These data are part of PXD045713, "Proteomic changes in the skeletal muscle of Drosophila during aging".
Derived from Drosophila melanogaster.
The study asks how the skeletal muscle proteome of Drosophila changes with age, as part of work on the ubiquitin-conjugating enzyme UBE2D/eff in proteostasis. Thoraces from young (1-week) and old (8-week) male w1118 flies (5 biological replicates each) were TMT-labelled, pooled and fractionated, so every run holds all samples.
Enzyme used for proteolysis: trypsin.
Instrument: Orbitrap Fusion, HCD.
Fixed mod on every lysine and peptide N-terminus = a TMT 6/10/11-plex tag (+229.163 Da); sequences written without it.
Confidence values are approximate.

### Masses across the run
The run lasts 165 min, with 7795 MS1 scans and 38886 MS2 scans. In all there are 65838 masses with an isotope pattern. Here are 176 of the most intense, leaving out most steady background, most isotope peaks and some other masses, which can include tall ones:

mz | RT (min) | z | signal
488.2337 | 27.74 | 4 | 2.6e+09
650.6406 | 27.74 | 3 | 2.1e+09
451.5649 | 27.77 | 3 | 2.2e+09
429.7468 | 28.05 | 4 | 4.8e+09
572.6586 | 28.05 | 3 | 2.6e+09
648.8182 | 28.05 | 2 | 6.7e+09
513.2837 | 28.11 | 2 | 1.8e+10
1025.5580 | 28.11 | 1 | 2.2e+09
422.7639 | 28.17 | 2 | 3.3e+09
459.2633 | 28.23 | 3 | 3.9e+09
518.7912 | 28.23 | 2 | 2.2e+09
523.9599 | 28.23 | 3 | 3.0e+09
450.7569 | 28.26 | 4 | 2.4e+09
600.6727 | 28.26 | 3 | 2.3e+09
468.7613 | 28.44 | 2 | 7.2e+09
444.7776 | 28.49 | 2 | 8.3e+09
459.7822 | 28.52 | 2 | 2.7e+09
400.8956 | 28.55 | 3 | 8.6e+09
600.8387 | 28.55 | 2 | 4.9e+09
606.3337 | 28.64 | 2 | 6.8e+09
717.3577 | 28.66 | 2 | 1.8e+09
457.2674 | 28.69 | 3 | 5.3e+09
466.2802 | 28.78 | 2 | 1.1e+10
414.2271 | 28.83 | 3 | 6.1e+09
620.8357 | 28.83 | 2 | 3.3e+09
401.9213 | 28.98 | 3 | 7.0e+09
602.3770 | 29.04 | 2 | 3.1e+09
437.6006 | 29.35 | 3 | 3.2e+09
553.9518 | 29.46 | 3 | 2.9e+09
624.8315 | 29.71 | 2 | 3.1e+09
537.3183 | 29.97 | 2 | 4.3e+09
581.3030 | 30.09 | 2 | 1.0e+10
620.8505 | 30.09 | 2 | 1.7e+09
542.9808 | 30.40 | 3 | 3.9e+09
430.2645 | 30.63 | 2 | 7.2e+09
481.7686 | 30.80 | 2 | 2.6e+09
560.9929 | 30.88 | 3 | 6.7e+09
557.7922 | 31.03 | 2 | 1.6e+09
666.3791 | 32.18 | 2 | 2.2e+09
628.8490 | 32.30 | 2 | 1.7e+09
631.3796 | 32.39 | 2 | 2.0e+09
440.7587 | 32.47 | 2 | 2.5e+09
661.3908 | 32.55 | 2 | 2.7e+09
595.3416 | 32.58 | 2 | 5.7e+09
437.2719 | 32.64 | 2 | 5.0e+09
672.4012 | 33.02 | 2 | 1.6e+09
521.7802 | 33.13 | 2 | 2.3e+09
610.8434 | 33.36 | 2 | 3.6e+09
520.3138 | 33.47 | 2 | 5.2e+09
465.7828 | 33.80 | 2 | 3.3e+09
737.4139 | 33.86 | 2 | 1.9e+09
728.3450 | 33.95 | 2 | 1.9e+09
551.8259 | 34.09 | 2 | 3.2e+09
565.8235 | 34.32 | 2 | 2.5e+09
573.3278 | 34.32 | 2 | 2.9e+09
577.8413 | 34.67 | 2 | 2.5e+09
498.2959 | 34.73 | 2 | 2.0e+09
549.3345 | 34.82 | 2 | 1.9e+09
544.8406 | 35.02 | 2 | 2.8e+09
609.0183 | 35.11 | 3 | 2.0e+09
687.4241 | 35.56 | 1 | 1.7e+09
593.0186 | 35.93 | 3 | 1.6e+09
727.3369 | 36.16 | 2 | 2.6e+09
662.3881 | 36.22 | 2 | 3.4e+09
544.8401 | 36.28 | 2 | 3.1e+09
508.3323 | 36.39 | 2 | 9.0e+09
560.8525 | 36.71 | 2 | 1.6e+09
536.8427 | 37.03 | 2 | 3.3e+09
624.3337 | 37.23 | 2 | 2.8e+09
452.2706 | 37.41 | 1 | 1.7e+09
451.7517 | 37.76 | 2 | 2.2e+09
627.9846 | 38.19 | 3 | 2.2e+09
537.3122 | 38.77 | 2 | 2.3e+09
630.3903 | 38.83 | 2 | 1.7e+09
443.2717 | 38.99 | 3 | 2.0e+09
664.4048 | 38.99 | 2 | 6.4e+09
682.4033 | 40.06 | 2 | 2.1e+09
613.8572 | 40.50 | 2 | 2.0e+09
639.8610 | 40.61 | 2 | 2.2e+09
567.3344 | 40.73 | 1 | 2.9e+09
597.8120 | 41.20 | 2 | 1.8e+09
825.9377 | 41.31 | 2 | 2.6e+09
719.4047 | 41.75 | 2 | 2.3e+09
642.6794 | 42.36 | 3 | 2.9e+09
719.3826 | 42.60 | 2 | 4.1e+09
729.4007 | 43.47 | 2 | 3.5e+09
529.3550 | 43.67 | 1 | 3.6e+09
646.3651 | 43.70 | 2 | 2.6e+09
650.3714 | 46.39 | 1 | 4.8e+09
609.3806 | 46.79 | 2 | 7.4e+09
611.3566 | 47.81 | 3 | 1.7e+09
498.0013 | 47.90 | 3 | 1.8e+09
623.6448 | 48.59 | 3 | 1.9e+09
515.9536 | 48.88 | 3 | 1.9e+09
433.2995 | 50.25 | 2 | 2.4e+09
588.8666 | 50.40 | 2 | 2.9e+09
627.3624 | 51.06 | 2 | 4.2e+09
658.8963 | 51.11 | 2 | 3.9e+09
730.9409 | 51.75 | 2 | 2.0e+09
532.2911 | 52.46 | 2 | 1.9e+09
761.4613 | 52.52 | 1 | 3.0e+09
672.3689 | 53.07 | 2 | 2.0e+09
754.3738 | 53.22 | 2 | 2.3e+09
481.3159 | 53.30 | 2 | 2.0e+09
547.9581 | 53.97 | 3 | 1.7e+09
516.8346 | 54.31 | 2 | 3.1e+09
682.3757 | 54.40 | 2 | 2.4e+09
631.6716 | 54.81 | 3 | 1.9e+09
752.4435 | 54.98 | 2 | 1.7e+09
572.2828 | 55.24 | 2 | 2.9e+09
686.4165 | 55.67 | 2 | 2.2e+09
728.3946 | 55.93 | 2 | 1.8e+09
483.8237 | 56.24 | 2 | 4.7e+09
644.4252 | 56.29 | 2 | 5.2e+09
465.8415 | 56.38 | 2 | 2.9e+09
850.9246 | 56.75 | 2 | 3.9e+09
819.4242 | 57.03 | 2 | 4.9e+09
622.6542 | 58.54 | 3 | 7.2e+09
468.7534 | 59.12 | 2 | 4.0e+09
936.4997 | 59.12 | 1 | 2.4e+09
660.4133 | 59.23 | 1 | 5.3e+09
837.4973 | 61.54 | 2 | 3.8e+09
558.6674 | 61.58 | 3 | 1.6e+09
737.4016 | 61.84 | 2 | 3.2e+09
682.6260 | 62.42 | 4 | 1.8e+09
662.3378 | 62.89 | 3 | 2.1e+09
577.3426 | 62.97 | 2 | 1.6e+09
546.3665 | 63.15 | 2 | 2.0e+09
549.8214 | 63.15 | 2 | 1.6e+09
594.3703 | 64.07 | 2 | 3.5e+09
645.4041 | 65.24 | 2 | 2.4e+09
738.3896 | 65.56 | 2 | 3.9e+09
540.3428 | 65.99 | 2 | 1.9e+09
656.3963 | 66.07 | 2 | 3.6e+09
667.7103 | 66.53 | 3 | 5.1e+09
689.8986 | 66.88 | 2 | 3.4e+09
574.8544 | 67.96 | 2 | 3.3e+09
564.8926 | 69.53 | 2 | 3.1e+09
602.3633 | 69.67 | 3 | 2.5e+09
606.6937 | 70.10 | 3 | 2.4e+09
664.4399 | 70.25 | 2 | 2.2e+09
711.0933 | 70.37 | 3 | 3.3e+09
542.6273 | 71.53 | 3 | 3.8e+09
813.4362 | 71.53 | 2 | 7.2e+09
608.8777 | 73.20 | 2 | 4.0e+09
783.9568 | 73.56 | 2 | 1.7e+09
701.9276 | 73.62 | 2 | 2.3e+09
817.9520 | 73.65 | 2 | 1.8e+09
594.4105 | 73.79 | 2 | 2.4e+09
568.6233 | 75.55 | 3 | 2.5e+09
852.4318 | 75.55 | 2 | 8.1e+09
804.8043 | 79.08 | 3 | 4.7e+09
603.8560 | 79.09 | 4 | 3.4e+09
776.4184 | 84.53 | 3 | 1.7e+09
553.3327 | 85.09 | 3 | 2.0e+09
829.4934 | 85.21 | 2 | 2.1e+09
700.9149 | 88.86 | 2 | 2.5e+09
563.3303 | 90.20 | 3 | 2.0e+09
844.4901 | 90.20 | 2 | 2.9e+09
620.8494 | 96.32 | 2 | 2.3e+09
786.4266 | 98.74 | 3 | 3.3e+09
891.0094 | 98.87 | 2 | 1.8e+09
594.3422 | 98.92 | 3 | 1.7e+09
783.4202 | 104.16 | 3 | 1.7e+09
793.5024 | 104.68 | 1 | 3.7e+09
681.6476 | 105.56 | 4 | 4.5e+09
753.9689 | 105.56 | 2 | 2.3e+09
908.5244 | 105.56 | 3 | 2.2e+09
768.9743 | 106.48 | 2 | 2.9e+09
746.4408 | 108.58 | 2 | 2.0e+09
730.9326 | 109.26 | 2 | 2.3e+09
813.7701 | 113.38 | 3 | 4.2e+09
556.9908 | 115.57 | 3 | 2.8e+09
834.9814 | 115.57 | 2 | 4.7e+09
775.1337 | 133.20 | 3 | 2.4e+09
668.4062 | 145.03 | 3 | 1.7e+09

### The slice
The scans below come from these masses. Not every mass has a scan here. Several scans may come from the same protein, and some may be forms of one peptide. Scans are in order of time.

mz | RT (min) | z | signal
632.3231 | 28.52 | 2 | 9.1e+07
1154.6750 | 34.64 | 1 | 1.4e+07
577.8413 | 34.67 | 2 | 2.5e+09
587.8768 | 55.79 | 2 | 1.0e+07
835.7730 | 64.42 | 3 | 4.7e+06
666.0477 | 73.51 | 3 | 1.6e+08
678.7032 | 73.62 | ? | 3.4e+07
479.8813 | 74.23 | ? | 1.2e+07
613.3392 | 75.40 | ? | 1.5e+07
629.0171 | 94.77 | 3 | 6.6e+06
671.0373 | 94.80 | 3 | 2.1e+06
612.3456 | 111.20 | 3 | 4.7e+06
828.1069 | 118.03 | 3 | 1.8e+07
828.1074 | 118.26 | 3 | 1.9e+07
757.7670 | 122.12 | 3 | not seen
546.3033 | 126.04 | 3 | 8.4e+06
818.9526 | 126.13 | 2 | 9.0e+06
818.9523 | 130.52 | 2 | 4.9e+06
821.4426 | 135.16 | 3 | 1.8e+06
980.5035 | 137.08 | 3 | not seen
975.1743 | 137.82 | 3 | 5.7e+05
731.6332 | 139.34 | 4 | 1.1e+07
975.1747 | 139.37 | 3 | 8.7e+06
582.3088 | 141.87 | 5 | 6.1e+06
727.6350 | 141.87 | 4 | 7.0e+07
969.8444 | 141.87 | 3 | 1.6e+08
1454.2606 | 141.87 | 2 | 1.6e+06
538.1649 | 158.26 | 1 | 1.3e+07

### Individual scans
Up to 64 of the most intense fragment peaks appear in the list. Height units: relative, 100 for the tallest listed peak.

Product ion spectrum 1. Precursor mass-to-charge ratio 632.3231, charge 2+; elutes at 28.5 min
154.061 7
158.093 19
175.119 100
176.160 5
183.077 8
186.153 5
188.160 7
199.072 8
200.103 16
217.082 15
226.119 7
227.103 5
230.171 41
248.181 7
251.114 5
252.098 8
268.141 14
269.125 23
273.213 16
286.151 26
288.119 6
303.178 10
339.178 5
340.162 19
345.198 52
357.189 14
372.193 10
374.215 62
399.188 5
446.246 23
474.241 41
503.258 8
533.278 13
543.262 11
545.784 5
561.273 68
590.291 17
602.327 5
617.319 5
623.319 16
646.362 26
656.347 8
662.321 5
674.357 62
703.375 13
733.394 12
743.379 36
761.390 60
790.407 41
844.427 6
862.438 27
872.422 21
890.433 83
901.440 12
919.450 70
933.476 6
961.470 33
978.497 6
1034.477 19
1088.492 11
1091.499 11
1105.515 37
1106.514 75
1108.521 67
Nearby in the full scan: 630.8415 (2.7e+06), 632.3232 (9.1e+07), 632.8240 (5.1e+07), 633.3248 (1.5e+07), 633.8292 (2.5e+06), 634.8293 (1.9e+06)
ID: DESLSEAQR
Estimated probability: 99%
Not ruled out: none close
Peak identities: 158.093 [y1-NH3], 175.119 [y1], 199.072 [int. ES-H2O], 200.103 [int. AQ], 217.082 [int. ES], 230.171 [tag ion], 286.151 [y2-NH3], 288.119 [int. SEA], 303.178 [y2], 345.198 [b1], 357.189 [y3-NH3], 374.215 [y3], 446.246 [a2], 474.241 [b2], 503.258 [y4], 533.278 [a3], 543.262 [b3-H2O], 561.273 [b3], 590.291 [y5], 623.319 [prec-H2O(2+)], 646.362 [a4], 656.347 [b4-H2O], 674.357 [b4], 703.375 [y6], 733.394 [a5], 743.379 [b5-H2O], 761.390 [b5], 790.407 [y7], 862.438 [a6], 872.422 [b6-H2O], 890.433 [b6], 901.440 [y8-H2O], 919.450 [y8], 933.476 [a7], 961.470 [b7]

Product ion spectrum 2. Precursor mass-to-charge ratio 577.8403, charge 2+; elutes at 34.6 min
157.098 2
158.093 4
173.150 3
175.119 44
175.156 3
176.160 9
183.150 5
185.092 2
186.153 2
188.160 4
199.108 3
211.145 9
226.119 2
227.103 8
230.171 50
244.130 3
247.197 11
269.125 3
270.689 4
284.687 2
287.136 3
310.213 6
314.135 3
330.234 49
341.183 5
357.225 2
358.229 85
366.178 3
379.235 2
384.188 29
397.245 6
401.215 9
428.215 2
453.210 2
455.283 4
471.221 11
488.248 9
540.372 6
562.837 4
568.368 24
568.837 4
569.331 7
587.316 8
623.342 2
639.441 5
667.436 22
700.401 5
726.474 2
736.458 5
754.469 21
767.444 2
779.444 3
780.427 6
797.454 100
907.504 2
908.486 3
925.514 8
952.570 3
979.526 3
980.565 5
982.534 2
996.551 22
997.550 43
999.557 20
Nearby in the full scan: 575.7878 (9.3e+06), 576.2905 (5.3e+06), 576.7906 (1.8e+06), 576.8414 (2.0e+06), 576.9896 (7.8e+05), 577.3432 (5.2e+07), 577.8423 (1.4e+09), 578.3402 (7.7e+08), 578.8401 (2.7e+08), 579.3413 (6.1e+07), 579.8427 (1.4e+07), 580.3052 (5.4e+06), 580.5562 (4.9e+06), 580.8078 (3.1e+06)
ID: QPLVSPER
Estimated probability: 99%
Not ruled out: none close
Peak identities: 157.098 [int. SP-CO], 158.093 [y1-NH3], 175.119 [y1], 183.150 [int. PL-CO], 185.092 [int. SP], 199.108 [int. PE-CO], 211.145 [int. PL], 227.103 [int. PE], 230.171 [tag ion], 287.136 [y2-NH3], 310.213 [int. PLV], 314.135 [int. SPE], 330.234 [a1], 358.229 [b1], 384.188 [y3-NH3], 397.245 [int. PLVS], 401.215 [y3], 455.283 [b2], 471.221 [y4-NH3], 488.248 [y4], 540.372 [a3], 568.368 [b3], 568.837 [prec-H2O(2+)], 569.331 [prec-NH3(2+)], 587.316 [y5], 623.342 [int. PLVSPE], 639.441 [a4], 667.436 [b4], 700.401 [y6], 726.474 [a5], 736.458 [b5-H2O], 754.469 [b5], 779.444 [y7-H2O], 780.427 [y7-NH3], 797.454 [y7], 952.570 [a7], 980.565 [b7]

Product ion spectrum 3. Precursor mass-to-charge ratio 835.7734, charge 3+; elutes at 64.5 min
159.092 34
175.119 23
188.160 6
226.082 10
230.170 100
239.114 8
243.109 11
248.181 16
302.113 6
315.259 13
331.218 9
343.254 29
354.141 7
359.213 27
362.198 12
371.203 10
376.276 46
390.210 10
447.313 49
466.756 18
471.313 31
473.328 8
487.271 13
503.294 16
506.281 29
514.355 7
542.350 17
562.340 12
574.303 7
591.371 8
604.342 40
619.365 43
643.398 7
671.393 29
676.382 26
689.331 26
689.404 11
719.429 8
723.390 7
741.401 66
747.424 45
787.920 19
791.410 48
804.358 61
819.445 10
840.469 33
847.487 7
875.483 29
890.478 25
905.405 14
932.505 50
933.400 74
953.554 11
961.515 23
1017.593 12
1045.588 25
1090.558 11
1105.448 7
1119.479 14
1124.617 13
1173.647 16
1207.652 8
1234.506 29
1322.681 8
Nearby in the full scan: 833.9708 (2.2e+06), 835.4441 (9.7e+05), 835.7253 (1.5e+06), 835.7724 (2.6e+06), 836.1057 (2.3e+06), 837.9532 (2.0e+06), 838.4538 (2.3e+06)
ID: EFLQQGLQNQEAVDNDAK
Estimated probability: 99%
Not ruled out: none close
Peak identities: 230.170 [tag ion], 331.218 [a1], 359.213 [b1], 376.276 [y1], 447.313 [y2], 506.281 [b2], 562.340 [y3], 591.371 [a3], 619.365 [b3], 676.382 [y4], 719.429 [a4], 747.424 [b4], 791.410 [y5], 847.487 [a5], 875.483 [b5], 890.478 [y6], 932.505 [b6], 961.515 [y7], 1017.593 [a7], 1045.588 [b7], 1090.558 [y8], 1173.647 [b8]
Likely co-fragmented peptide: EQSDDEWDM[Oxidation]GNLVHTLTNR (3+, m/z 835.72): 175.119 [y1], 390.210 [y3], 487.271 [b2], 503.294 [y4], 574.303 [b3], 604.342 [y5], 689.331 [b4], 741.401 [y6], 804.358 [b5], 840.469 [y7], 933.400 [b6], 953.554 [y8], 1119.479 [b7], 1124.617 [y10], 1234.506 [b8]

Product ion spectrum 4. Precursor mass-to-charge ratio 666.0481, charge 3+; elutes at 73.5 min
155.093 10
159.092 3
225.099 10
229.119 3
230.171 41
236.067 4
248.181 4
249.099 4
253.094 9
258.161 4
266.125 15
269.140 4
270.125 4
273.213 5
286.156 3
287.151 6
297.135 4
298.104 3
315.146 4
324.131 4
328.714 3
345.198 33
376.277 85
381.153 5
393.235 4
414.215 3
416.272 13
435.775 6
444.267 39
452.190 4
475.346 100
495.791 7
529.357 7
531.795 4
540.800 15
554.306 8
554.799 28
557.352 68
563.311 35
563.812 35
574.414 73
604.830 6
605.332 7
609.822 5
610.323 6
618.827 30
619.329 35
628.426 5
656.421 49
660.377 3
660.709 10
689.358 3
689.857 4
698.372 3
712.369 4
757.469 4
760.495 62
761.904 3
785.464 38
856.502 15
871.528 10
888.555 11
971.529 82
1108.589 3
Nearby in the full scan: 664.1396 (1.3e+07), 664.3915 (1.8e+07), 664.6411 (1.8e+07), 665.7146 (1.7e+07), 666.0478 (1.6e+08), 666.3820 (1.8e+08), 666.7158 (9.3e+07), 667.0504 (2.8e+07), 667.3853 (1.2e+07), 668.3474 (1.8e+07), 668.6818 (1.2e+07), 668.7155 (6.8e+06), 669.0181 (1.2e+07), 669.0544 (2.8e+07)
ID: DVLVEADHQWVVK
Estimated probability: 99%
Not ruled out: none close
Peak identities: 159.092 [imm W], 225.099 [int. DH-CO], 229.119 [int. VE], 230.171 [tag ion], 253.094 [int. DH], 258.161 [int. WV-CO], 266.125 [int. HQ], 286.156 [int. WV], 287.151 [int. QW-CO], 315.146 [int. QW], 324.131 [int. ADH], 345.198 [b1], 376.277 [y1], 381.153 [int. DHQ], 414.215 [int. QWV], 416.272 [a2], 444.267 [b2], 452.190 [int. ADHQ], 475.346 [y2], 529.357 [a3], 554.799 [b8(2+)], 557.352 [b3], 574.414 [y3], 609.822 [b9-H2O(2+)], 610.323 [b9-H2O(2+) isotope], 618.827 [b9(2+)], 619.329 [b9(2+) isotope], 628.426 [a4], 656.421 [b4], 660.377 [prec-NH3(3+)], 757.469 [a5], 760.495 [y4], 785.464 [b5], 856.502 [b6], 871.528 [y5-NH3], 888.555 [y5], 971.529 [b7], 1108.589 [b8]

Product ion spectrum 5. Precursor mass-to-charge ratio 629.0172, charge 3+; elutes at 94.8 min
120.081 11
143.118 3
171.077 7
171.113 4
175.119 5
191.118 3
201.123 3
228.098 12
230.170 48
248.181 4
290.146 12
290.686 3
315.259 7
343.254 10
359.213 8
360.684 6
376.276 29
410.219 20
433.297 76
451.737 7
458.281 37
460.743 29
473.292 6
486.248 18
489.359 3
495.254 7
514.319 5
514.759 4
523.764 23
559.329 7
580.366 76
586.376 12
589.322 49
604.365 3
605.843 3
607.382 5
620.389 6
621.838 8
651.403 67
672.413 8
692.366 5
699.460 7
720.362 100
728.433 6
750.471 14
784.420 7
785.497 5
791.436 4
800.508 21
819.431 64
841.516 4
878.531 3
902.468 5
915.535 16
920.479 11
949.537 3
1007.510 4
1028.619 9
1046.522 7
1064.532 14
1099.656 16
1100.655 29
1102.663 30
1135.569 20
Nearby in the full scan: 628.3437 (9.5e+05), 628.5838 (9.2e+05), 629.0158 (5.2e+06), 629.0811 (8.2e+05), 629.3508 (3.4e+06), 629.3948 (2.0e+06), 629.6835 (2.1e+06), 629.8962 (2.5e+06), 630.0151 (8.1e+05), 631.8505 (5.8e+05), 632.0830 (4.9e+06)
ID: EVMMVTSGAVAFGK
Estimated probability: 99%
Not ruled out: none close
Peak identities: 120.081 [imm F], 143.118 [int. AV-CO], 171.113 [int. AV], 201.123 [int. VT], 230.170 [tag ion], 290.686 [y3(2+)], 359.213 [b1], 376.276 [y1], 433.297 [y2], 458.281 [b2], 580.366 [y3], 589.322 [b3], 651.403 [y4], 692.366 [a4], 720.362 [b4], 750.471 [y5], 791.436 [a5], 819.431 [b5], 878.531 [y7], 902.468 [b6-H2O], 920.479 [b6], 1007.510 [b7], 1046.522 [b8-H2O], 1064.532 [b8], 1135.569 [b9]

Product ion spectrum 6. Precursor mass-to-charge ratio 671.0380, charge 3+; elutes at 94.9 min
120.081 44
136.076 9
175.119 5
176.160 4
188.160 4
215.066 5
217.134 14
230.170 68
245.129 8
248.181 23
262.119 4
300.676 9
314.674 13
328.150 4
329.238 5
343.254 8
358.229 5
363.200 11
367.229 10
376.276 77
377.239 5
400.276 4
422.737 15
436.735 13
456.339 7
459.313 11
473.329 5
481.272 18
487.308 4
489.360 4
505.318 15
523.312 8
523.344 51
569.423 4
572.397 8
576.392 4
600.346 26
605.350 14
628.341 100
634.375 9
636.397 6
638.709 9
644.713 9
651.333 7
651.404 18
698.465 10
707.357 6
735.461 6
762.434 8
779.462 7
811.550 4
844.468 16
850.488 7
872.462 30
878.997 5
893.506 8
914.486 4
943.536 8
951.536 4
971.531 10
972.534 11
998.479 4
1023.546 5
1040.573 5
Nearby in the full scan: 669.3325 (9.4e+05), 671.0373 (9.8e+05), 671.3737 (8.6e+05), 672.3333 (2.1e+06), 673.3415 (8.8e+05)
ID: HGGFPFVFNQQFK
Estimated probability: 99%
Not ruled out: none close
Peak identities: 120.081 [imm F], 217.134 [int. FP-CO], 230.170 [tag ion], 245.129 [int. FP], 262.119 [int. FN], 314.674 [b4(2+)], 363.200 [b5(2+)], 367.229 [b1], 376.276 [y1], 436.735 [b6(2+)], 481.272 [b3], 523.344 [y2], 600.346 [a4], 628.341 [b4], 634.375 [y3-NH3], 651.404 [y3], 762.434 [y4-NH3], 779.462 [y4], 844.468 [a6], 872.462 [b6], 893.506 [y5], 943.536 [a7], 971.531 [b7], 972.534 [b7 isotope], 1023.546 [y6-NH3], 1040.573 [y6]

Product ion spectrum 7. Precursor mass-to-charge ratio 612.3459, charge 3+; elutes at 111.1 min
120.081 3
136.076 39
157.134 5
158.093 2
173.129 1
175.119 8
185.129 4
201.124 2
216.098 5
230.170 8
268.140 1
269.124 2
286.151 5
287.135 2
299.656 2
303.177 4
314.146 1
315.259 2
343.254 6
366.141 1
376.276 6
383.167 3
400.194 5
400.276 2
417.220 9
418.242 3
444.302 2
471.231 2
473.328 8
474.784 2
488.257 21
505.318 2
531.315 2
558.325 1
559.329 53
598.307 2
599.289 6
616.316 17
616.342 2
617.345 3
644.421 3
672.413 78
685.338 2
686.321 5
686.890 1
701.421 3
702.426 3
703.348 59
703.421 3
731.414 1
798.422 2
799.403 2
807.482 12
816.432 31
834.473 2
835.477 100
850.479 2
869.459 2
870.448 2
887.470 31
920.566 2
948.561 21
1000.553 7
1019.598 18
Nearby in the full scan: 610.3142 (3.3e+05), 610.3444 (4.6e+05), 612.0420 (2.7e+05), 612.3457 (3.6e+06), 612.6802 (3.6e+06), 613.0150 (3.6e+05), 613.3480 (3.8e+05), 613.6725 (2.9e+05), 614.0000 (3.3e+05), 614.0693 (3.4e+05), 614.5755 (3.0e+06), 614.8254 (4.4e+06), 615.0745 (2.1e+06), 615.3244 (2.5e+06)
ID: LTDLYLALSQANQR
Estimated probability: 99%
Not ruled out: none close
Peak identities: 136.076 [imm Y], 157.134 [int. LA-CO], 158.093 [y1-NH3], 173.129 [int. LS-CO], 175.119 [y1], 185.129 [int. LA], 201.124 [int. LS], 216.098 [int. SQ], 230.170 [tag ion], 269.124 [int. SQA-H2O], 286.151 [y2-NH3], 287.135 [int. SQA], 303.177 [y2], 314.146 [int. QAN], 315.259 [a1], 343.254 [b1], 400.194 [y3-NH3], 417.220 [y3], 444.302 [b2], 471.231 [y4-NH3], 488.257 [y4], 559.329 [b3], 599.289 [y5-NH3], 616.316 [y5], 644.421 [a4], 672.413 [b4], 685.338 [y6-H2O], 686.321 [y6-NH3], 703.348 [y6], 798.422 [y7-H2O], 799.403 [y7-NH3], 807.482 [a5], 816.432 [y7], 835.477 [b5], 869.459 [y8-H2O], 870.448 [y8-NH3], 887.470 [y8], 920.566 [a6], 948.561 [b6], 1000.553 [y9], 1019.598 [b7]

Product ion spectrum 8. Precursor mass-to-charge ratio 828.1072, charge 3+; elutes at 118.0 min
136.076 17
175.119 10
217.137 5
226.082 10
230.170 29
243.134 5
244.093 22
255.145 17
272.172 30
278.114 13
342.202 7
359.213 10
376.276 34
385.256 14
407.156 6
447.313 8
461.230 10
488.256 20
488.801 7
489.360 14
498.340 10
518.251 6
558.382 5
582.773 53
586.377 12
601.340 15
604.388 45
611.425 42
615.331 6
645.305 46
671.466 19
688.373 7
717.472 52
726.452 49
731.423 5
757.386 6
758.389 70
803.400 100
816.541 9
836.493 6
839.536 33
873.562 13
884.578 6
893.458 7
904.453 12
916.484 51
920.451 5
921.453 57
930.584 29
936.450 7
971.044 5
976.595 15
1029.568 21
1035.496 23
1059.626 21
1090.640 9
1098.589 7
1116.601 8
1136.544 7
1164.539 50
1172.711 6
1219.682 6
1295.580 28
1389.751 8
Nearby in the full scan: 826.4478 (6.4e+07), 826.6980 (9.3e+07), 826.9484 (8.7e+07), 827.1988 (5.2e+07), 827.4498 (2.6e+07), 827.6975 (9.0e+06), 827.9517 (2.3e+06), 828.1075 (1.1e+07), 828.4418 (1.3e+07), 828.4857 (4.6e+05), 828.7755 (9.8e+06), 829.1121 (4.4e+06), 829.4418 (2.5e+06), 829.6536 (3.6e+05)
ID: EEISDLLSM[Oxidation]ENHIDLIIPR
Estimated probability: 99%
Not ruled out: none close
Peak identities: 175.119 [y1], 230.170 [tag ion], 255.145 [y2-NH3], 272.172 [y2], 342.202 [int. DLL], 359.213 [b1], 385.256 [y3], 488.256 [b2], 488.801 [y8(2+)], 498.340 [y4], 601.340 [b3], 611.425 [y5], 688.373 [b4], 726.452 [y6], 803.400 [b5], 839.536 [y7], 916.484 [b6], 936.450 [b14(2+)], 976.595 [y8], 1029.568 [b7], 1090.640 [y9], 1098.589 [b8-H2O], 1116.601 [b8], 1219.682 [y10], 1389.751 [y12-CH4SO]

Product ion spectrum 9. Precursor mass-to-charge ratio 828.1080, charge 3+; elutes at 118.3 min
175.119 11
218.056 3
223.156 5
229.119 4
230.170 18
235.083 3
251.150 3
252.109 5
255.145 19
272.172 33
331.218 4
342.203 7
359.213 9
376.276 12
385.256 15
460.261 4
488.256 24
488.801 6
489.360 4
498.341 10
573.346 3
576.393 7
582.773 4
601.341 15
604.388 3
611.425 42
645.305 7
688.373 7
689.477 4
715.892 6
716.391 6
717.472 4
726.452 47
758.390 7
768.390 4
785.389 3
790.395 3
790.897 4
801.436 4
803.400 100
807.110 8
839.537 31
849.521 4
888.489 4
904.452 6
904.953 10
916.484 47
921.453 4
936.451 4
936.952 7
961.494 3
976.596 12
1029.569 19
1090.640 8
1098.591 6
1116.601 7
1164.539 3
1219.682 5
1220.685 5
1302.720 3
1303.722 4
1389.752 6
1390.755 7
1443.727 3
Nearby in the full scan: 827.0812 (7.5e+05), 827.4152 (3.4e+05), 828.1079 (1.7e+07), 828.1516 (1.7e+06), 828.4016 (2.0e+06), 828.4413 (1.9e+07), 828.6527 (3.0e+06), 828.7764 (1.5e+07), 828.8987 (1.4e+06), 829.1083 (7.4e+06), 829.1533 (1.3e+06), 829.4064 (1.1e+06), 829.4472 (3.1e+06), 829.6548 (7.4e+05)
Same precursor as scan 8 and at about the same time. The peaks in common include that scan's y4, y5, y6, y7, y8, y8(2+), y9 and y10.
ID: EEISDLLSM[Oxidation]ENHIDLIIPR
Estimated probability: 99%
Not ruled out: none close
Peak identities: 175.119 [y1], 223.156 [int. HI-CO], 229.119 [int. DL], 230.170 [tag ion], 251.150 [int. HI], 252.109 [int. NH], 255.145 [y2-NH3], 272.172 [y2], 331.218 [a1], 342.203 [int. DLL], 359.213 [b1], 385.256 [y3], 460.261 [a2], 488.256 [b2], 488.801 [y8(2+)], 498.341 [y4], 573.346 [a3], 601.341 [b3], 611.425 [y5], 688.373 [b4], 726.452 [y6], 785.389 [b5-H2O], 803.400 [b5], 839.537 [y7], 888.489 [a6], 916.484 [b6], 936.451 [b14(2+)], 936.952 [b14(2+) isotope], 976.596 [y8], 1029.569 [b7], 1090.640 [y9], 1098.591 [b8-H2O], 1116.601 [b8], 1219.682 [y10], 1220.685 [y10 isotope], 1302.720 [y11-CH4SO], 1303.722 [y11-CH4SO isotope], 1389.752 [y12-CH4SO], 1390.755 [y12-CH4SO isotope]

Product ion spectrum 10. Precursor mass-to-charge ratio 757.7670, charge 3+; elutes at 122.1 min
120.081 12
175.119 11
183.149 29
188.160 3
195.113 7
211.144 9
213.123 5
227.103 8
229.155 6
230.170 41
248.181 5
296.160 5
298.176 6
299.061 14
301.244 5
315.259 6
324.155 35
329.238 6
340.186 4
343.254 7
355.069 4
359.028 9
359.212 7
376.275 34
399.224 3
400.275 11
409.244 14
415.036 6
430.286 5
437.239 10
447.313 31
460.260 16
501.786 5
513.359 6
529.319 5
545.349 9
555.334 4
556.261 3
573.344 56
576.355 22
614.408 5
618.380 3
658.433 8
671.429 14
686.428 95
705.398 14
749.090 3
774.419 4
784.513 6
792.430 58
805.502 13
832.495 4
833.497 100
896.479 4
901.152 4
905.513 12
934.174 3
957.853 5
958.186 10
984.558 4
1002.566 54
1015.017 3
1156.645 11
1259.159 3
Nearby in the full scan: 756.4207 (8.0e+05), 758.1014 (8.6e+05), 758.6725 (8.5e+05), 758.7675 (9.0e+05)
ID: ETLIFPPEIPISEEAK
Estimated probability: 99%
Not ruled out: none close
Peak identities: 120.081 [imm F], 183.149 [int. IP-CO], 195.113 [int. PP], 211.144 [int. IP], 227.103 [int. PE], 230.170 [tag ion], 298.176 [int. PIS], 324.155 [int. PPE], 340.186 [int. PEI], 359.212 [b1], 376.275 [y1], 430.286 [y2-NH3], 437.239 [int. PPEI], 447.313 [y2], 460.260 [b2], 501.786 [y7(2+)], 545.349 [a3], 555.334 [b3-H2O], 556.261 [int. PISEE], 573.344 [b3], 576.355 [y3], 658.433 [a4], 686.428 [b4], 705.398 [y4], 774.419 [y5-H2O], 792.430 [y5], 805.502 [a5], 833.497 [b5], 905.513 [y6], 984.558 [y7-H2O], 1002.566 [y7], 1156.645 [b8]

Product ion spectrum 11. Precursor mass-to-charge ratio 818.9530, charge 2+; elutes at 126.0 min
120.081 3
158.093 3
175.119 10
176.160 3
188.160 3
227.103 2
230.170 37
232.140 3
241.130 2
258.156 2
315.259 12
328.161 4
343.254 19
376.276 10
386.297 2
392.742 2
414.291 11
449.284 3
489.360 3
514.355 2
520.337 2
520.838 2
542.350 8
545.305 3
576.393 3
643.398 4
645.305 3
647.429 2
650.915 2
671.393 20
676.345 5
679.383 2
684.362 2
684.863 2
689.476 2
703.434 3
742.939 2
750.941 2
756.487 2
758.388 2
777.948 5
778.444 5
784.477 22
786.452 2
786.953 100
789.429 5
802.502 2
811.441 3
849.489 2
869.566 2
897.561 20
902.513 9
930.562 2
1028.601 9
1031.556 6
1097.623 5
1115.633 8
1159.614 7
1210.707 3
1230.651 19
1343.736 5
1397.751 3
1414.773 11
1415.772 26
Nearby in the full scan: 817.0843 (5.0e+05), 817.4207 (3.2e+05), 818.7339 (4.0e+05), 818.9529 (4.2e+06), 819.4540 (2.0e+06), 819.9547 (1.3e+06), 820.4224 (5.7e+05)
ID: LAQELLMSLSM[Oxidation]R
Estimated probability: 99%
Not ruled out: none close
Peak identities: 158.093 [y1-NH3], 175.119 [y1], 230.170 [tag ion], 258.156 [y2-CH4SO], 315.259 [a1], 343.254 [b1], 386.297 [a2], 414.291 [b2], 514.355 [a3], 542.350 [b3], 545.305 [y5-CH4SO], 643.398 [a4], 671.393 [b4], 676.345 [y6-CH4SO], 756.487 [a5], 784.477 [b5], 786.953 [prec-CH4SO(2+)], 789.429 [y7-CH4SO], 869.566 [a6], 897.561 [b6], 902.513 [y8-CH4SO], 1028.601 [b7], 1031.556 [y9-CH4SO], 1097.623 [b8-H2O], 1115.633 [b8], 1159.614 [y10-CH4SO], 1210.707 [b9-H2O], 1230.651 [y11-CH4SO]

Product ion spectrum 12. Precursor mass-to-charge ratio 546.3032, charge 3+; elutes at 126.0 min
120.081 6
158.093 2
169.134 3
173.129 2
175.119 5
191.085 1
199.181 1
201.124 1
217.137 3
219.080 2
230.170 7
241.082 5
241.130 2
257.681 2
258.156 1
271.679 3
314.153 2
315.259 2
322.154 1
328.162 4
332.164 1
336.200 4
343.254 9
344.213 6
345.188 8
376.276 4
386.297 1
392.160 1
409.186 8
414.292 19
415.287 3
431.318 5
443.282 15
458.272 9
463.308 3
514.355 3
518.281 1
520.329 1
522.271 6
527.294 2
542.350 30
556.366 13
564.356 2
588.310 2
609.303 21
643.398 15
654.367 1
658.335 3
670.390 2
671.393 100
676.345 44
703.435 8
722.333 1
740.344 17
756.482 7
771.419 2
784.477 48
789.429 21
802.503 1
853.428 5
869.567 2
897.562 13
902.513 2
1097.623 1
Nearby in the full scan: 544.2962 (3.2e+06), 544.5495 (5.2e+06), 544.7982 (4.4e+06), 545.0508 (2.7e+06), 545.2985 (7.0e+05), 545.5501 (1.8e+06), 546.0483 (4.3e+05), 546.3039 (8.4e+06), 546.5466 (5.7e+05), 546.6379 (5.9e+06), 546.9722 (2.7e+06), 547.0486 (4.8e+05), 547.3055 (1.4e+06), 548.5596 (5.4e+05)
Same neutral mass as scan 11, in a different charge state and at about the same time. Recurring here: that scan's b1, b2, b3, b4, b5, b6 and y1.
ID: LAQELLMSLSM[Oxidation]R
Estimated probability: 99%
Not ruled out: none close
Peak identities: 158.093 [y1-NH3], 173.129 [int. SL-CO], 175.119 [y1], 191.085 [int. MS-CO], 201.124 [int. SL], 219.080 [int. MS], 230.170 [tag ion], 258.156 [y2-CH4SO], 314.153 [int. LMS-H2O], 315.259 [a1], 322.154 [y2], 332.164 [int. LMS], 343.254 [b1], 345.188 [y3-CH4SO], 386.297 [a2], 392.160 [y3-NH3], 409.186 [y3], 414.292 [b2], 458.272 [y4-CH4SO], 514.355 [a3], 522.271 [y4], 542.350 [b3], 609.303 [y5], 643.398 [a4], 654.367 [b4-NH3], 671.393 [b4], 676.345 [y6-CH4SO], 722.333 [y6-H2O], 740.344 [y6], 756.482 [a5], 784.477 [b5], 789.429 [y7-CH4SO], 853.428 [y7], 869.567 [a6], 897.562 [b6], 902.513 [y8-CH4SO], 1097.623 [b8-H2O]

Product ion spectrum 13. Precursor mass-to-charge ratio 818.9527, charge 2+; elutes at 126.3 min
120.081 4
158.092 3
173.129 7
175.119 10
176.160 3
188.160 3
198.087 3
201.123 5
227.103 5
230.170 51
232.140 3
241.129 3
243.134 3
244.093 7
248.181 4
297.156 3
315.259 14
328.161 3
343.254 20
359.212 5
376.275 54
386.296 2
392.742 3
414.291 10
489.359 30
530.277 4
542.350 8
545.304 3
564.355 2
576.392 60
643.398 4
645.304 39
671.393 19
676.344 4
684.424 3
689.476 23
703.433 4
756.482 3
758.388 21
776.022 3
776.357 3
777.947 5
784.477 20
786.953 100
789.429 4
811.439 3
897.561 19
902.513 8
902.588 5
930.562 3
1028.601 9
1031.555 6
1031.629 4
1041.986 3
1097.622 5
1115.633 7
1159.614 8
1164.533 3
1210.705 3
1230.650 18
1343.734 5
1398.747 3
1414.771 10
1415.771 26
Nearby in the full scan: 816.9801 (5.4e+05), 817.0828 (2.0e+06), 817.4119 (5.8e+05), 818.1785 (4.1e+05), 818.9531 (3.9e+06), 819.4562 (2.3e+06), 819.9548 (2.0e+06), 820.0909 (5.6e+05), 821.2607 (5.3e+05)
Same precursor as scan 11 and at about the same time. The peaks in common include that scan's b2, b3, b4, b5, b6, b7, b8 and y1.
ID: LAQELLMSLSM[Oxidation]R
Estimated probability: 99%
Not ruled out: none close
Peak identities: 158.092 [y1-NH3], 175.119 [y1], 230.170 [tag ion], 315.259 [a1], 343.254 [b1], 386.296 [a2], 414.291 [b2], 542.350 [b3], 545.304 [y5-CH4SO], 643.398 [a4], 671.393 [b4], 676.344 [y6-CH4SO], 756.482 [a5], 784.477 [b5], 786.953 [prec-CH4SO(2+)], 789.429 [y7-CH4SO], 897.561 [b6], 902.513 [y8-CH4SO], 1028.601 [b7], 1031.555 [y9-CH4SO], 1097.622 [b8-H2O], 1115.633 [b8], 1159.614 [y10-CH4SO], 1210.705 [b9-H2O], 1230.650 [y11-CH4SO]

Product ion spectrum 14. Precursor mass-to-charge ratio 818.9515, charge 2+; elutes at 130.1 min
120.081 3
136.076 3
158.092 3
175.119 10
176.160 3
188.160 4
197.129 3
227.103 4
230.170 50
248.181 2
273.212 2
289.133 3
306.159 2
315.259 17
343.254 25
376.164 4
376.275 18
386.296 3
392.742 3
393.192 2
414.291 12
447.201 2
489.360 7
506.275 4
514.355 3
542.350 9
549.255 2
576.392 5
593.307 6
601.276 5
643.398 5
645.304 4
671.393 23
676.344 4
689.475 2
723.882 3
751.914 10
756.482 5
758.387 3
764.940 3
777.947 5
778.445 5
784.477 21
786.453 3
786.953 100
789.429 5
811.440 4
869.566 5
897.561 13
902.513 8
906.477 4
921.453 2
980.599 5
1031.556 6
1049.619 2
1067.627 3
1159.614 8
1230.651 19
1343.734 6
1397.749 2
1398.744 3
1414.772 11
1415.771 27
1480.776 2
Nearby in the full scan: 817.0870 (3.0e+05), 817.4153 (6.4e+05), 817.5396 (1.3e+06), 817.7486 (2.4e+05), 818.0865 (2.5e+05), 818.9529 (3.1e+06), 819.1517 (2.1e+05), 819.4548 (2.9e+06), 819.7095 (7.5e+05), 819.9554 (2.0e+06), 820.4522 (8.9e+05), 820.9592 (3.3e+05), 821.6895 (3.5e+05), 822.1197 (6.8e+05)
The same neutral mass as scan 12, in a different charge state, but 4 min later. A modification may sit on another residue here, which would move the fragments between the two sites. The peaks in common include scan 12's b1, b2, b3, b4, b5, b6 and y1.
ID: LAQELLM[Oxidation]SLSMR
Estimated probability: 99%
Not ruled out: none close
Peak identities: 158.092 [y1-NH3], 175.119 [y1], 230.170 [tag ion], 289.133 [y2-NH3], 306.159 [y2], 315.259 [a1], 343.254 [b1], 376.164 [y3-NH3], 386.296 [a2], 393.192 [y3], 414.291 [b2], 506.275 [y4], 514.355 [a3], 542.350 [b3], 593.307 [y5], 643.398 [a4], 671.393 [b4], 676.344 [y6-CH4SO], 756.482 [a5], 784.477 [b5], 786.953 [prec-CH4SO(2+)], 789.429 [y7-CH4SO], 869.566 [a6], 897.561 [b6], 902.513 [y8-CH4SO], 980.599 [b7-CH4SO], 1031.556 [y9-CH4SO], 1067.627 [b8-CH4SO], 1159.614 [y10-CH4SO], 1230.651 [y11-CH4SO]

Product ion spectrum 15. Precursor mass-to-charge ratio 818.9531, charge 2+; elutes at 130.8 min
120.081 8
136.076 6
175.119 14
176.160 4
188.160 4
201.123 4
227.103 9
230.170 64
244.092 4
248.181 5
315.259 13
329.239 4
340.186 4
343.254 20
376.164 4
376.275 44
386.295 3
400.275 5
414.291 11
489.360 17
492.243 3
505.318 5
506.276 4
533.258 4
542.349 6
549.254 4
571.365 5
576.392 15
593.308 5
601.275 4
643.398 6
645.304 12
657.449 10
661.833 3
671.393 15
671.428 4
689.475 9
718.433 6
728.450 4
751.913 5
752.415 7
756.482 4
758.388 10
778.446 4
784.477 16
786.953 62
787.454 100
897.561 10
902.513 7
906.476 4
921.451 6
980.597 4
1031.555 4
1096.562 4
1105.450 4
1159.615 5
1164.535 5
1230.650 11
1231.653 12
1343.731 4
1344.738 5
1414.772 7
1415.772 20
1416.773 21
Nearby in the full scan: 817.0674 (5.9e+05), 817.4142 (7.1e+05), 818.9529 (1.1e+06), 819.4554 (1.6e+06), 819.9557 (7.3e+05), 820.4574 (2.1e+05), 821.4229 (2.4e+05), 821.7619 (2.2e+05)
Same precursor as scan 11, but 5 min later. A modification may sit on another residue here, which would move the fragments between the two sites. Shared peaks include that scan's b1, b2, b3, b4, b5, b6 and y1.
ID: LAQELLM[Oxidation]SLSMR
Estimated probability: 99%
Not ruled out: none close
Peak identities: 175.119 [y1], 230.170 [tag ion], 315.259 [a1], 343.254 [b1], 376.164 [y3-NH3], 386.295 [a2], 414.291 [b2], 506.276 [y4], 542.349 [b3], 593.308 [y5], 643.398 [a4], 671.393 [b4], 756.482 [a5], 784.477 [b5], 786.953 [prec-CH4SO(2+)], 787.454 [prec-CH4SO(2+) isotope], 897.561 [b6], 902.513 [y8-CH4SO], 980.597 [b7-CH4SO], 1031.555 [y9-CH4SO], 1159.615 [y10-CH4SO], 1230.650 [y11-CH4SO], 1231.653 [y11-CH4SO isotope]

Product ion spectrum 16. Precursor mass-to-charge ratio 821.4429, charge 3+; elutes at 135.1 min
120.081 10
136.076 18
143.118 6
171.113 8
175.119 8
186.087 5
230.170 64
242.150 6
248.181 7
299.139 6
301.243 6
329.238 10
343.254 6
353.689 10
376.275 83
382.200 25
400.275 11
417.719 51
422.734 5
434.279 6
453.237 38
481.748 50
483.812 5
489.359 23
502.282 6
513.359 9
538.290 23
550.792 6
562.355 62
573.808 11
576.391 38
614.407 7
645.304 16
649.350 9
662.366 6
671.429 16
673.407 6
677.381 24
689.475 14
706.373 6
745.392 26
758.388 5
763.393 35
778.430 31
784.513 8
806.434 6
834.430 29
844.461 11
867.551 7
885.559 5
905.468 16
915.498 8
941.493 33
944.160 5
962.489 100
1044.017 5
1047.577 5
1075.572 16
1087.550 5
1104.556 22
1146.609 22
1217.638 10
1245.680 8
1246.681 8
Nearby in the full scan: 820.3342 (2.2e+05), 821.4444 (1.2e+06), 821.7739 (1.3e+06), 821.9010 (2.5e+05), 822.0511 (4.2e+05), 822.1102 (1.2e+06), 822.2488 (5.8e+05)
ID: SGAGFGGAAGLAVLYYTDWK
Estimated probability: 99%
Not ruled out: none close
Peak identities: 120.081 [imm F], 136.076 [imm Y], 143.118 [int. GL-CO], 171.113 [int. GL], 186.087 [int. GAG], 230.170 [tag ion], 242.150 [int. AGL], 376.275 [y1], 502.282 [b4], 562.355 [y2], 649.350 [b5], 677.381 [y3], 706.373 [b6], 763.393 [b7], 778.430 [y4], 806.434 [y12-NH3(2+)], 834.430 [b8], 905.468 [b9], 941.493 [y5], 962.489 [b10], 1047.577 [a11], 1075.572 [b11], 1104.556 [y6], 1146.609 [b12], 1217.638 [y7], 1245.680 [b13], 1246.681 [b13 isotope]

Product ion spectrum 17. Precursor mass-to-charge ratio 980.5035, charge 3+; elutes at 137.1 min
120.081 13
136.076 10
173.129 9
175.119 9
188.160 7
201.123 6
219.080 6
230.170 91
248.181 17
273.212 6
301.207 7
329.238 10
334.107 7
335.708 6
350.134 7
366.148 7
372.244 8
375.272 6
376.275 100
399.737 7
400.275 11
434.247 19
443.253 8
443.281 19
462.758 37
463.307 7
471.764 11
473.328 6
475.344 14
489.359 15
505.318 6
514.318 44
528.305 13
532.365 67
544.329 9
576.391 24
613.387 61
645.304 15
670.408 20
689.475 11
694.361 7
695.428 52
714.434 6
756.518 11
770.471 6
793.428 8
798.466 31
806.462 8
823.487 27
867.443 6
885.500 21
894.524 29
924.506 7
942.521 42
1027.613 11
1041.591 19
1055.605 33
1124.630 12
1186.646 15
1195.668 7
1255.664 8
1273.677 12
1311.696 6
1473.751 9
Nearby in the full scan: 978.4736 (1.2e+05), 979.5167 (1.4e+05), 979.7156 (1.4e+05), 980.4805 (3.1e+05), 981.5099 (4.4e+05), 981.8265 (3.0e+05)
ID: AAAAVGQSGLM[Oxidation]SLYDAM[Oxidation]FAQYGVK
Estimated probability: 99%
Not ruled out: none close
Peak identities: 120.081 [imm F], 136.076 [imm Y], 173.129 [int. SL-CO], 201.123 [int. SL], 219.080 [int. AM[Oxidation]], 230.170 [tag ion], 273.212 [a1], 301.207 [b1], 334.107 [int. DAM[Oxidation]], 350.134 [int. YDA], 366.148 [int. AM[Oxidation]F], 372.244 [b2], 376.275 [y1], 443.281 [b3], 475.344 [y2], 514.318 [b4], 532.365 [y3], 613.387 [b5], 670.408 [b6], 695.428 [y4], 770.471 [a7], 798.466 [b7], 806.462 [y5-NH3], 823.487 [y5], 885.500 [b8], 894.524 [y6], 924.506 [b9-H2O], 942.521 [b9], 1027.613 [a10], 1041.591 [y7], 1055.605 [b10], 1124.630 [y8-CH4SO], 1195.668 [y9-CH4SO], 1473.751 [y11-CH4SO]

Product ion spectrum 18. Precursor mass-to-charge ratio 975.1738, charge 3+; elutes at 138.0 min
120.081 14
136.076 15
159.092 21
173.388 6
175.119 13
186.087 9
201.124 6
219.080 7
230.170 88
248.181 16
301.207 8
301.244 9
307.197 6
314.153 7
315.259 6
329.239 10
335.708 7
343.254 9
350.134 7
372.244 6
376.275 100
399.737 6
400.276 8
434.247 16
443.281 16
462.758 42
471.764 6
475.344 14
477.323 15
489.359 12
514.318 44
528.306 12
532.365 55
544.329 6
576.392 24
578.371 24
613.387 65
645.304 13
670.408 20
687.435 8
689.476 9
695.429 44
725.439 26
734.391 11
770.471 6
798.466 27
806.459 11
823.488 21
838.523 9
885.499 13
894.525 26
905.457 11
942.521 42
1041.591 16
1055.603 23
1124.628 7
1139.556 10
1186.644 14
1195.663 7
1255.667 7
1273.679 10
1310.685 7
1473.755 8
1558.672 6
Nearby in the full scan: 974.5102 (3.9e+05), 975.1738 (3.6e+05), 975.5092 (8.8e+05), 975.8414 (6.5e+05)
Against scan 17, the neutral mass is about 15.99 Da lighter. Recurring here: scan 17's b10, y1, y2, y3, y4, y5, y6 and y7.
ID: AAAAVGQSGLMSLYDAM[Oxidation]FAQYGVK
Estimated probability: 99%
Not ruled out: none close
Peak identities: 120.081 [imm F], 136.076 [imm Y], 186.087 [int. GQ], 201.124 [int. SL], 219.080 [int. MS], 230.170 [tag ion], 301.207 [b1], 350.134 [int. YDA], 372.244 [b2], 376.275 [y1], 443.281 [b3], 475.344 [y2], 514.318 [b4], 532.365 [y3], 613.387 [b5], 670.408 [b6], 695.429 [y4], 770.471 [a7], 798.466 [b7], 806.459 [y5-NH3], 823.488 [y5], 885.499 [b8], 894.525 [y6], 942.521 [b9], 1041.591 [y7], 1055.603 [b10], 1124.628 [y8-CH4SO], 1186.644 [b11], 1195.663 [y9-CH4SO], 1255.667 [b12-H2O], 1273.679 [b12], 1310.685 [y10-CH4SO], 1473.755 [y11-CH4SO]

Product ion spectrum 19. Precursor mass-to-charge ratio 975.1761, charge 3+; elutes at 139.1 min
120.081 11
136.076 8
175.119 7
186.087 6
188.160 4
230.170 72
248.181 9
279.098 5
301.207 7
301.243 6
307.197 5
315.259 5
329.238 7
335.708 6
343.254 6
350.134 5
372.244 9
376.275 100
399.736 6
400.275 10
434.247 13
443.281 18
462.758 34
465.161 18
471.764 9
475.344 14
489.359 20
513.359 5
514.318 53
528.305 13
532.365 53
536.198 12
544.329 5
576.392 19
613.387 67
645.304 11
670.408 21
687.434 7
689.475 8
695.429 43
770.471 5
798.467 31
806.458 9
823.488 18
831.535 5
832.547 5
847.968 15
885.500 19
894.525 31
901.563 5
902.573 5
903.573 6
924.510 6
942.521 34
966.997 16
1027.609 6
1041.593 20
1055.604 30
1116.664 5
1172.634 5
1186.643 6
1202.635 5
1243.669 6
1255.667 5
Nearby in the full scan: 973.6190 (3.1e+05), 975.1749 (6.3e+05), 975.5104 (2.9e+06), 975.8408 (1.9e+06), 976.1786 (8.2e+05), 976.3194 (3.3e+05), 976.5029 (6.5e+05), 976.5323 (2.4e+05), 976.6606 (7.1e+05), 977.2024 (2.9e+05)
The same precursor as scan 18. A modification may sit on another residue here, which would move the fragments between the two sites. Shared peaks include that scan's b10, y1, y2, y3, y4, y5, y6 and y7.
ID: AAAAVGQSGLM[Oxidation]SLYDAMFAQYGVK
Estimated probability: 85%
Not ruled out: AAAAVGQSGLMSLYDAM[Oxidation]FAQYGVK (10%)
Localization is not certain.
Peak identities (first sequence): 120.081 [imm F], 136.076 [imm Y], 186.087 [int. GQ], 230.170 [tag ion], 279.098 [int. YD], 301.207 [b1], 350.134 [int. YDA], 372.244 [b2], 376.275 [y1], 443.281 [b3], 475.344 [y2], 514.318 [b4], 532.365 [y3], 613.387 [b5], 670.408 [b6], 695.429 [y4], 770.471 [a7], 798.467 [b7], 806.458 [y5-NH3], 823.488 [y5], 885.500 [b8], 894.525 [y6], 924.510 [b9-H2O], 942.521 [b9], 1027.609 [a10], 1041.593 [y7], 1055.604 [b10], 1172.634 [y8], 1202.635 [b11], 1243.669 [y9]

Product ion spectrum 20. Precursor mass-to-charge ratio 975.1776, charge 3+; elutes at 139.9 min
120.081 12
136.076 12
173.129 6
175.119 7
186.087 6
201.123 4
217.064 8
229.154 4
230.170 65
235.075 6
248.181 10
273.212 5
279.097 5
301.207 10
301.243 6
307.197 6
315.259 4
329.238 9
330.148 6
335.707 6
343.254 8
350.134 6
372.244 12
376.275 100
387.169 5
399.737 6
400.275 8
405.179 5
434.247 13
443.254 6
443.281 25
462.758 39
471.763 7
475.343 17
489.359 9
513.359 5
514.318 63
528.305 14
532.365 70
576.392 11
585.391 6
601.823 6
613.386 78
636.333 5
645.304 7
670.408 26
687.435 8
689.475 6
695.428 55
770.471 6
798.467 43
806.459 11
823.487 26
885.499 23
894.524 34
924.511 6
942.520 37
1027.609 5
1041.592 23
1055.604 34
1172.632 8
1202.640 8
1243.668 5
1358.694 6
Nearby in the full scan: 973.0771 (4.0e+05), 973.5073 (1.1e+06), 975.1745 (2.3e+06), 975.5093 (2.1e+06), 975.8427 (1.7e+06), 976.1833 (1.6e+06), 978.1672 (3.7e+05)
The same precursor as scan 19. Recurring here: that scan's y2, y3, y4, y5, y6, y7, y8 and y9.
ID: AAAAVGQSGLM[Oxidation]SLYDAMFAQYGVK
Estimated probability: 99%
Not ruled out: none close
Peak identities: 120.081 [imm F], 136.076 [imm Y], 173.129 [int. SL-CO], 186.087 [int. GQ], 201.123 [int. SL], 217.064 [int. M[Oxidation]S-H2O], 230.170 [tag ion], 235.075 [int. M[Oxidation]S], 273.212 [a1], 279.097 [int. YD], 301.207 [b1], 350.134 [int. YDA], 372.244 [b2], 376.275 [y1], 405.179 [int. SGLM[Oxidation]], 443.281 [b3], 475.343 [y2], 514.318 [b4], 532.365 [y3], 585.391 [a5], 613.386 [b5], 670.408 [b6], 695.428 [y4], 770.471 [a7], 798.467 [b7], 806.459 [y5-NH3], 823.487 [y5], 885.499 [b8], 894.524 [y6], 924.511 [b9-H2O], 942.520 [b9], 1027.609 [a10], 1041.592 [y7], 1055.604 [b10], 1172.632 [y8], 1202.640 [b11], 1243.668 [y9], 1358.694 [y10]

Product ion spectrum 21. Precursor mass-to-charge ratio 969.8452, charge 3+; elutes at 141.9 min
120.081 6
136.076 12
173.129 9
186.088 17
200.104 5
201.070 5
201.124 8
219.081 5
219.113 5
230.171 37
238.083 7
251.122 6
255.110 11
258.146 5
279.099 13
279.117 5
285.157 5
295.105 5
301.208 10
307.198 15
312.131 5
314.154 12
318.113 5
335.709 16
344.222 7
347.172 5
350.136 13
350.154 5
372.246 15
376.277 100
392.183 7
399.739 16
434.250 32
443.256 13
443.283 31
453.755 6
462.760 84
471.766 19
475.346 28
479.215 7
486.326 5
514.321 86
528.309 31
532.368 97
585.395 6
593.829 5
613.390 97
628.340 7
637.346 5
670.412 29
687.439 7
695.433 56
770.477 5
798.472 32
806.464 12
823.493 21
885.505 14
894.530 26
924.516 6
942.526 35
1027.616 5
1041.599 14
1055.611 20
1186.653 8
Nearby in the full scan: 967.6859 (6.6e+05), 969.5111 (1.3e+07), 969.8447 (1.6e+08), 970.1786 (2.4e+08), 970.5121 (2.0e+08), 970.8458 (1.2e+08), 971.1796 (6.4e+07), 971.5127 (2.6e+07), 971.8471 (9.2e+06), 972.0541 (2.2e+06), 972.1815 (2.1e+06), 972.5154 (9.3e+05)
Against scan 18, the neutral mass is about 15.99 Da lighter. Recurring here: scan 18's b11, y1, y2, y3, y4, y5, y6 and y7.
ID: AAAAVGQSGLMSLYDAMFAQYGVK
Estimated probability: 99%
Not ruled out: none close
Peak identities: 120.081 [imm F], 136.076 [imm Y], 173.129 [int. SL-CO], 186.088 [int. GQ], 200.104 [int. AQ], 201.070 [int. MS-H2O], 201.124 [int. SL], 219.081 [int. MS], 219.113 [int. FA], 230.171 [tag ion], 251.122 [int. MF-CO], 258.146 [int. SGL], 279.099 [int. YD], 279.117 [int. MF], 285.157 [int. VGQ], 301.208 [b1], 318.113 [int. DAM], 347.172 [int. FAQ], 350.136 [int. YDA], 350.154 [int. AMF], 372.246 [b2], 376.277 [y1], 392.183 [int. LYD], 443.283 [b3], 475.346 [y2], 479.215 [int. SLYD], 486.326 [a4], 514.321 [b4], 532.368 [y3], 585.395 [a5], 613.390 [b5], 670.412 [b6], 695.433 [y4], 770.477 [a7], 798.472 [b7], 806.464 [y5-NH3], 823.493 [y5], 885.505 [b8], 894.530 [y6], 924.516 [b9-H2O], 942.526 [b9], 1027.616 [a10], 1041.599 [y7], 1055.611 [b10], 1186.653 [b11]

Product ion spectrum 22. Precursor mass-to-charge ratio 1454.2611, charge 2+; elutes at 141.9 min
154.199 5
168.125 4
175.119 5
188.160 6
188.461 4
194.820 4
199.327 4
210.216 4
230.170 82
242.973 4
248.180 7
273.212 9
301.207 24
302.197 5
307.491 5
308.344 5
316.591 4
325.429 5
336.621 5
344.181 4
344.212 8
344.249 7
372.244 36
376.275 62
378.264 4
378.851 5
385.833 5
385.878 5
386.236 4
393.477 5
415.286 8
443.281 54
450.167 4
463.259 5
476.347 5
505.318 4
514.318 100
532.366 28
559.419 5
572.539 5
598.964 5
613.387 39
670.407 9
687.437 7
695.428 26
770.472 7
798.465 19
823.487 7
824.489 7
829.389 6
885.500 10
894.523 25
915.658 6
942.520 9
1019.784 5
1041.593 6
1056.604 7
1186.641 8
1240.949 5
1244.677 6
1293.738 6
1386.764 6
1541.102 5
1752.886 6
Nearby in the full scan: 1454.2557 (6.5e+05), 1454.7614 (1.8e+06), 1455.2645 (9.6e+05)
Same neutral mass as scan 21, at another charge and at about the same time. Shared peaks include scan 21's b9, b11, y1, y3, y4, y5, y6 and y7.
ID: AAAAVGQSGLMSLYDAMFAQYGVK
Estimated probability: 99%
Not ruled out: none close
Peak identities: 230.170 [tag ion], 273.212 [a1], 301.207 [b1], 344.249 [a2], 372.244 [b2], 376.275 [y1], 415.286 [a3], 443.281 [b3], 514.318 [b4], 532.366 [y3], 613.387 [b5], 670.407 [b6], 695.428 [y4], 770.472 [a7], 798.465 [b7], 823.487 [y5], 885.500 [b8], 894.523 [y6], 942.520 [b9], 1041.593 [y7], 1186.641 [b11], 1386.764 [b13]

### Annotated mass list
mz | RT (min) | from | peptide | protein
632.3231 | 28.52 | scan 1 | DESLSEAQR | trc
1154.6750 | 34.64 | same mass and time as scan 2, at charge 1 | QPLVSPER | P5CS
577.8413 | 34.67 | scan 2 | QPLVSPER | P5CS
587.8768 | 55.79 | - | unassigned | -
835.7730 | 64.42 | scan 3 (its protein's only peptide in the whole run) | EFLQQGLQNQEAVDNDAK | Uncharacterized protein (M9PEG1) (rests on one peptide)
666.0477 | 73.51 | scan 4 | DVLVEADHQWVVK | trc
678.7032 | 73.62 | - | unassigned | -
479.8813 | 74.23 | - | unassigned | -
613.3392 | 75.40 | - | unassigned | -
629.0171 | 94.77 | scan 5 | EVMMVTSGAVAFGK | P5CS
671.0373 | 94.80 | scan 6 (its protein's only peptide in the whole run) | HGGFPFVFNQQFK | ctg (rests on one peptide)
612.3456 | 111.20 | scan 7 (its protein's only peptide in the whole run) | LTDLYLALSQANQR | Rab3-GAP (rests on one peptide)
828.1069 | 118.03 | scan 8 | EEISDLLSM[Oxidation]ENHIDLIIPR | P5CS
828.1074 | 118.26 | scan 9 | EEISDLLSM[Oxidation]ENHIDLIIPR | P5CS
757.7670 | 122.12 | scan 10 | ETLIFPPEIPISEEAK | trc
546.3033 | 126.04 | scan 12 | LAQELLMSLSM[Oxidation]R | P5CS
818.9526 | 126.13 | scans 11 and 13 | LAQELLMSLSM[Oxidation]R | P5CS
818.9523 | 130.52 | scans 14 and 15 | LAQELLM[Oxidation]SLSMR | P5CS
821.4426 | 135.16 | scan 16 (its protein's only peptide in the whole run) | SGAGFGGAAGLAVLYYTDWK | UQCR-6.4 (rests on one peptide)
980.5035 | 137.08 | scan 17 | AAAAVGQSGLM[Oxidation]SLYDAM[Oxidation]FAQYGVK | P5CS
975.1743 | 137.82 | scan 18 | AAAAVGQSGLMSLYDAM[Oxidation]FAQYGVK | P5CS
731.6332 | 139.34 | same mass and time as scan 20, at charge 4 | AAAAVGQSGLM[Oxidation]SLYDAMFAQYGVK | P5CS
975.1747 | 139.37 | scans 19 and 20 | AAAAVGQSGLM[Oxidation]SLYDAMFAQYGVK | P5CS
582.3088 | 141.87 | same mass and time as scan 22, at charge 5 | AAAAVGQSGLMSLYDAMFAQYGVK | P5CS
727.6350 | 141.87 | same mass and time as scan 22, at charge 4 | AAAAVGQSGLMSLYDAMFAQYGVK | P5CS
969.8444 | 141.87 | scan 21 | AAAAVGQSGLMSLYDAMFAQYGVK | P5CS
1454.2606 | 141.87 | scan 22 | AAAAVGQSGLMSLYDAMFAQYGVK | P5CS
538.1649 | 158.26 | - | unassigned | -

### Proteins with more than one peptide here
- Scans 1, 4 and 10: 3 peptides of Serine/threonine-protein kinase tricornered (trc, Q9NBK5). These scans cover residues 58-66, 143-155 and 350-365 of its 463 residues.
- Scans 2, 5, 8, 9, 11, 12, 13, 14, 15, 17, 18, 19, 20, 21 and 22: 5 peptides of Delta-1-pyrroline-5-carboxylate synthase (P5CS, Q9VNW6). These scans cover residues 31-38, 97-110, 113-124, 144-167 and 526-544 of its 776 residues.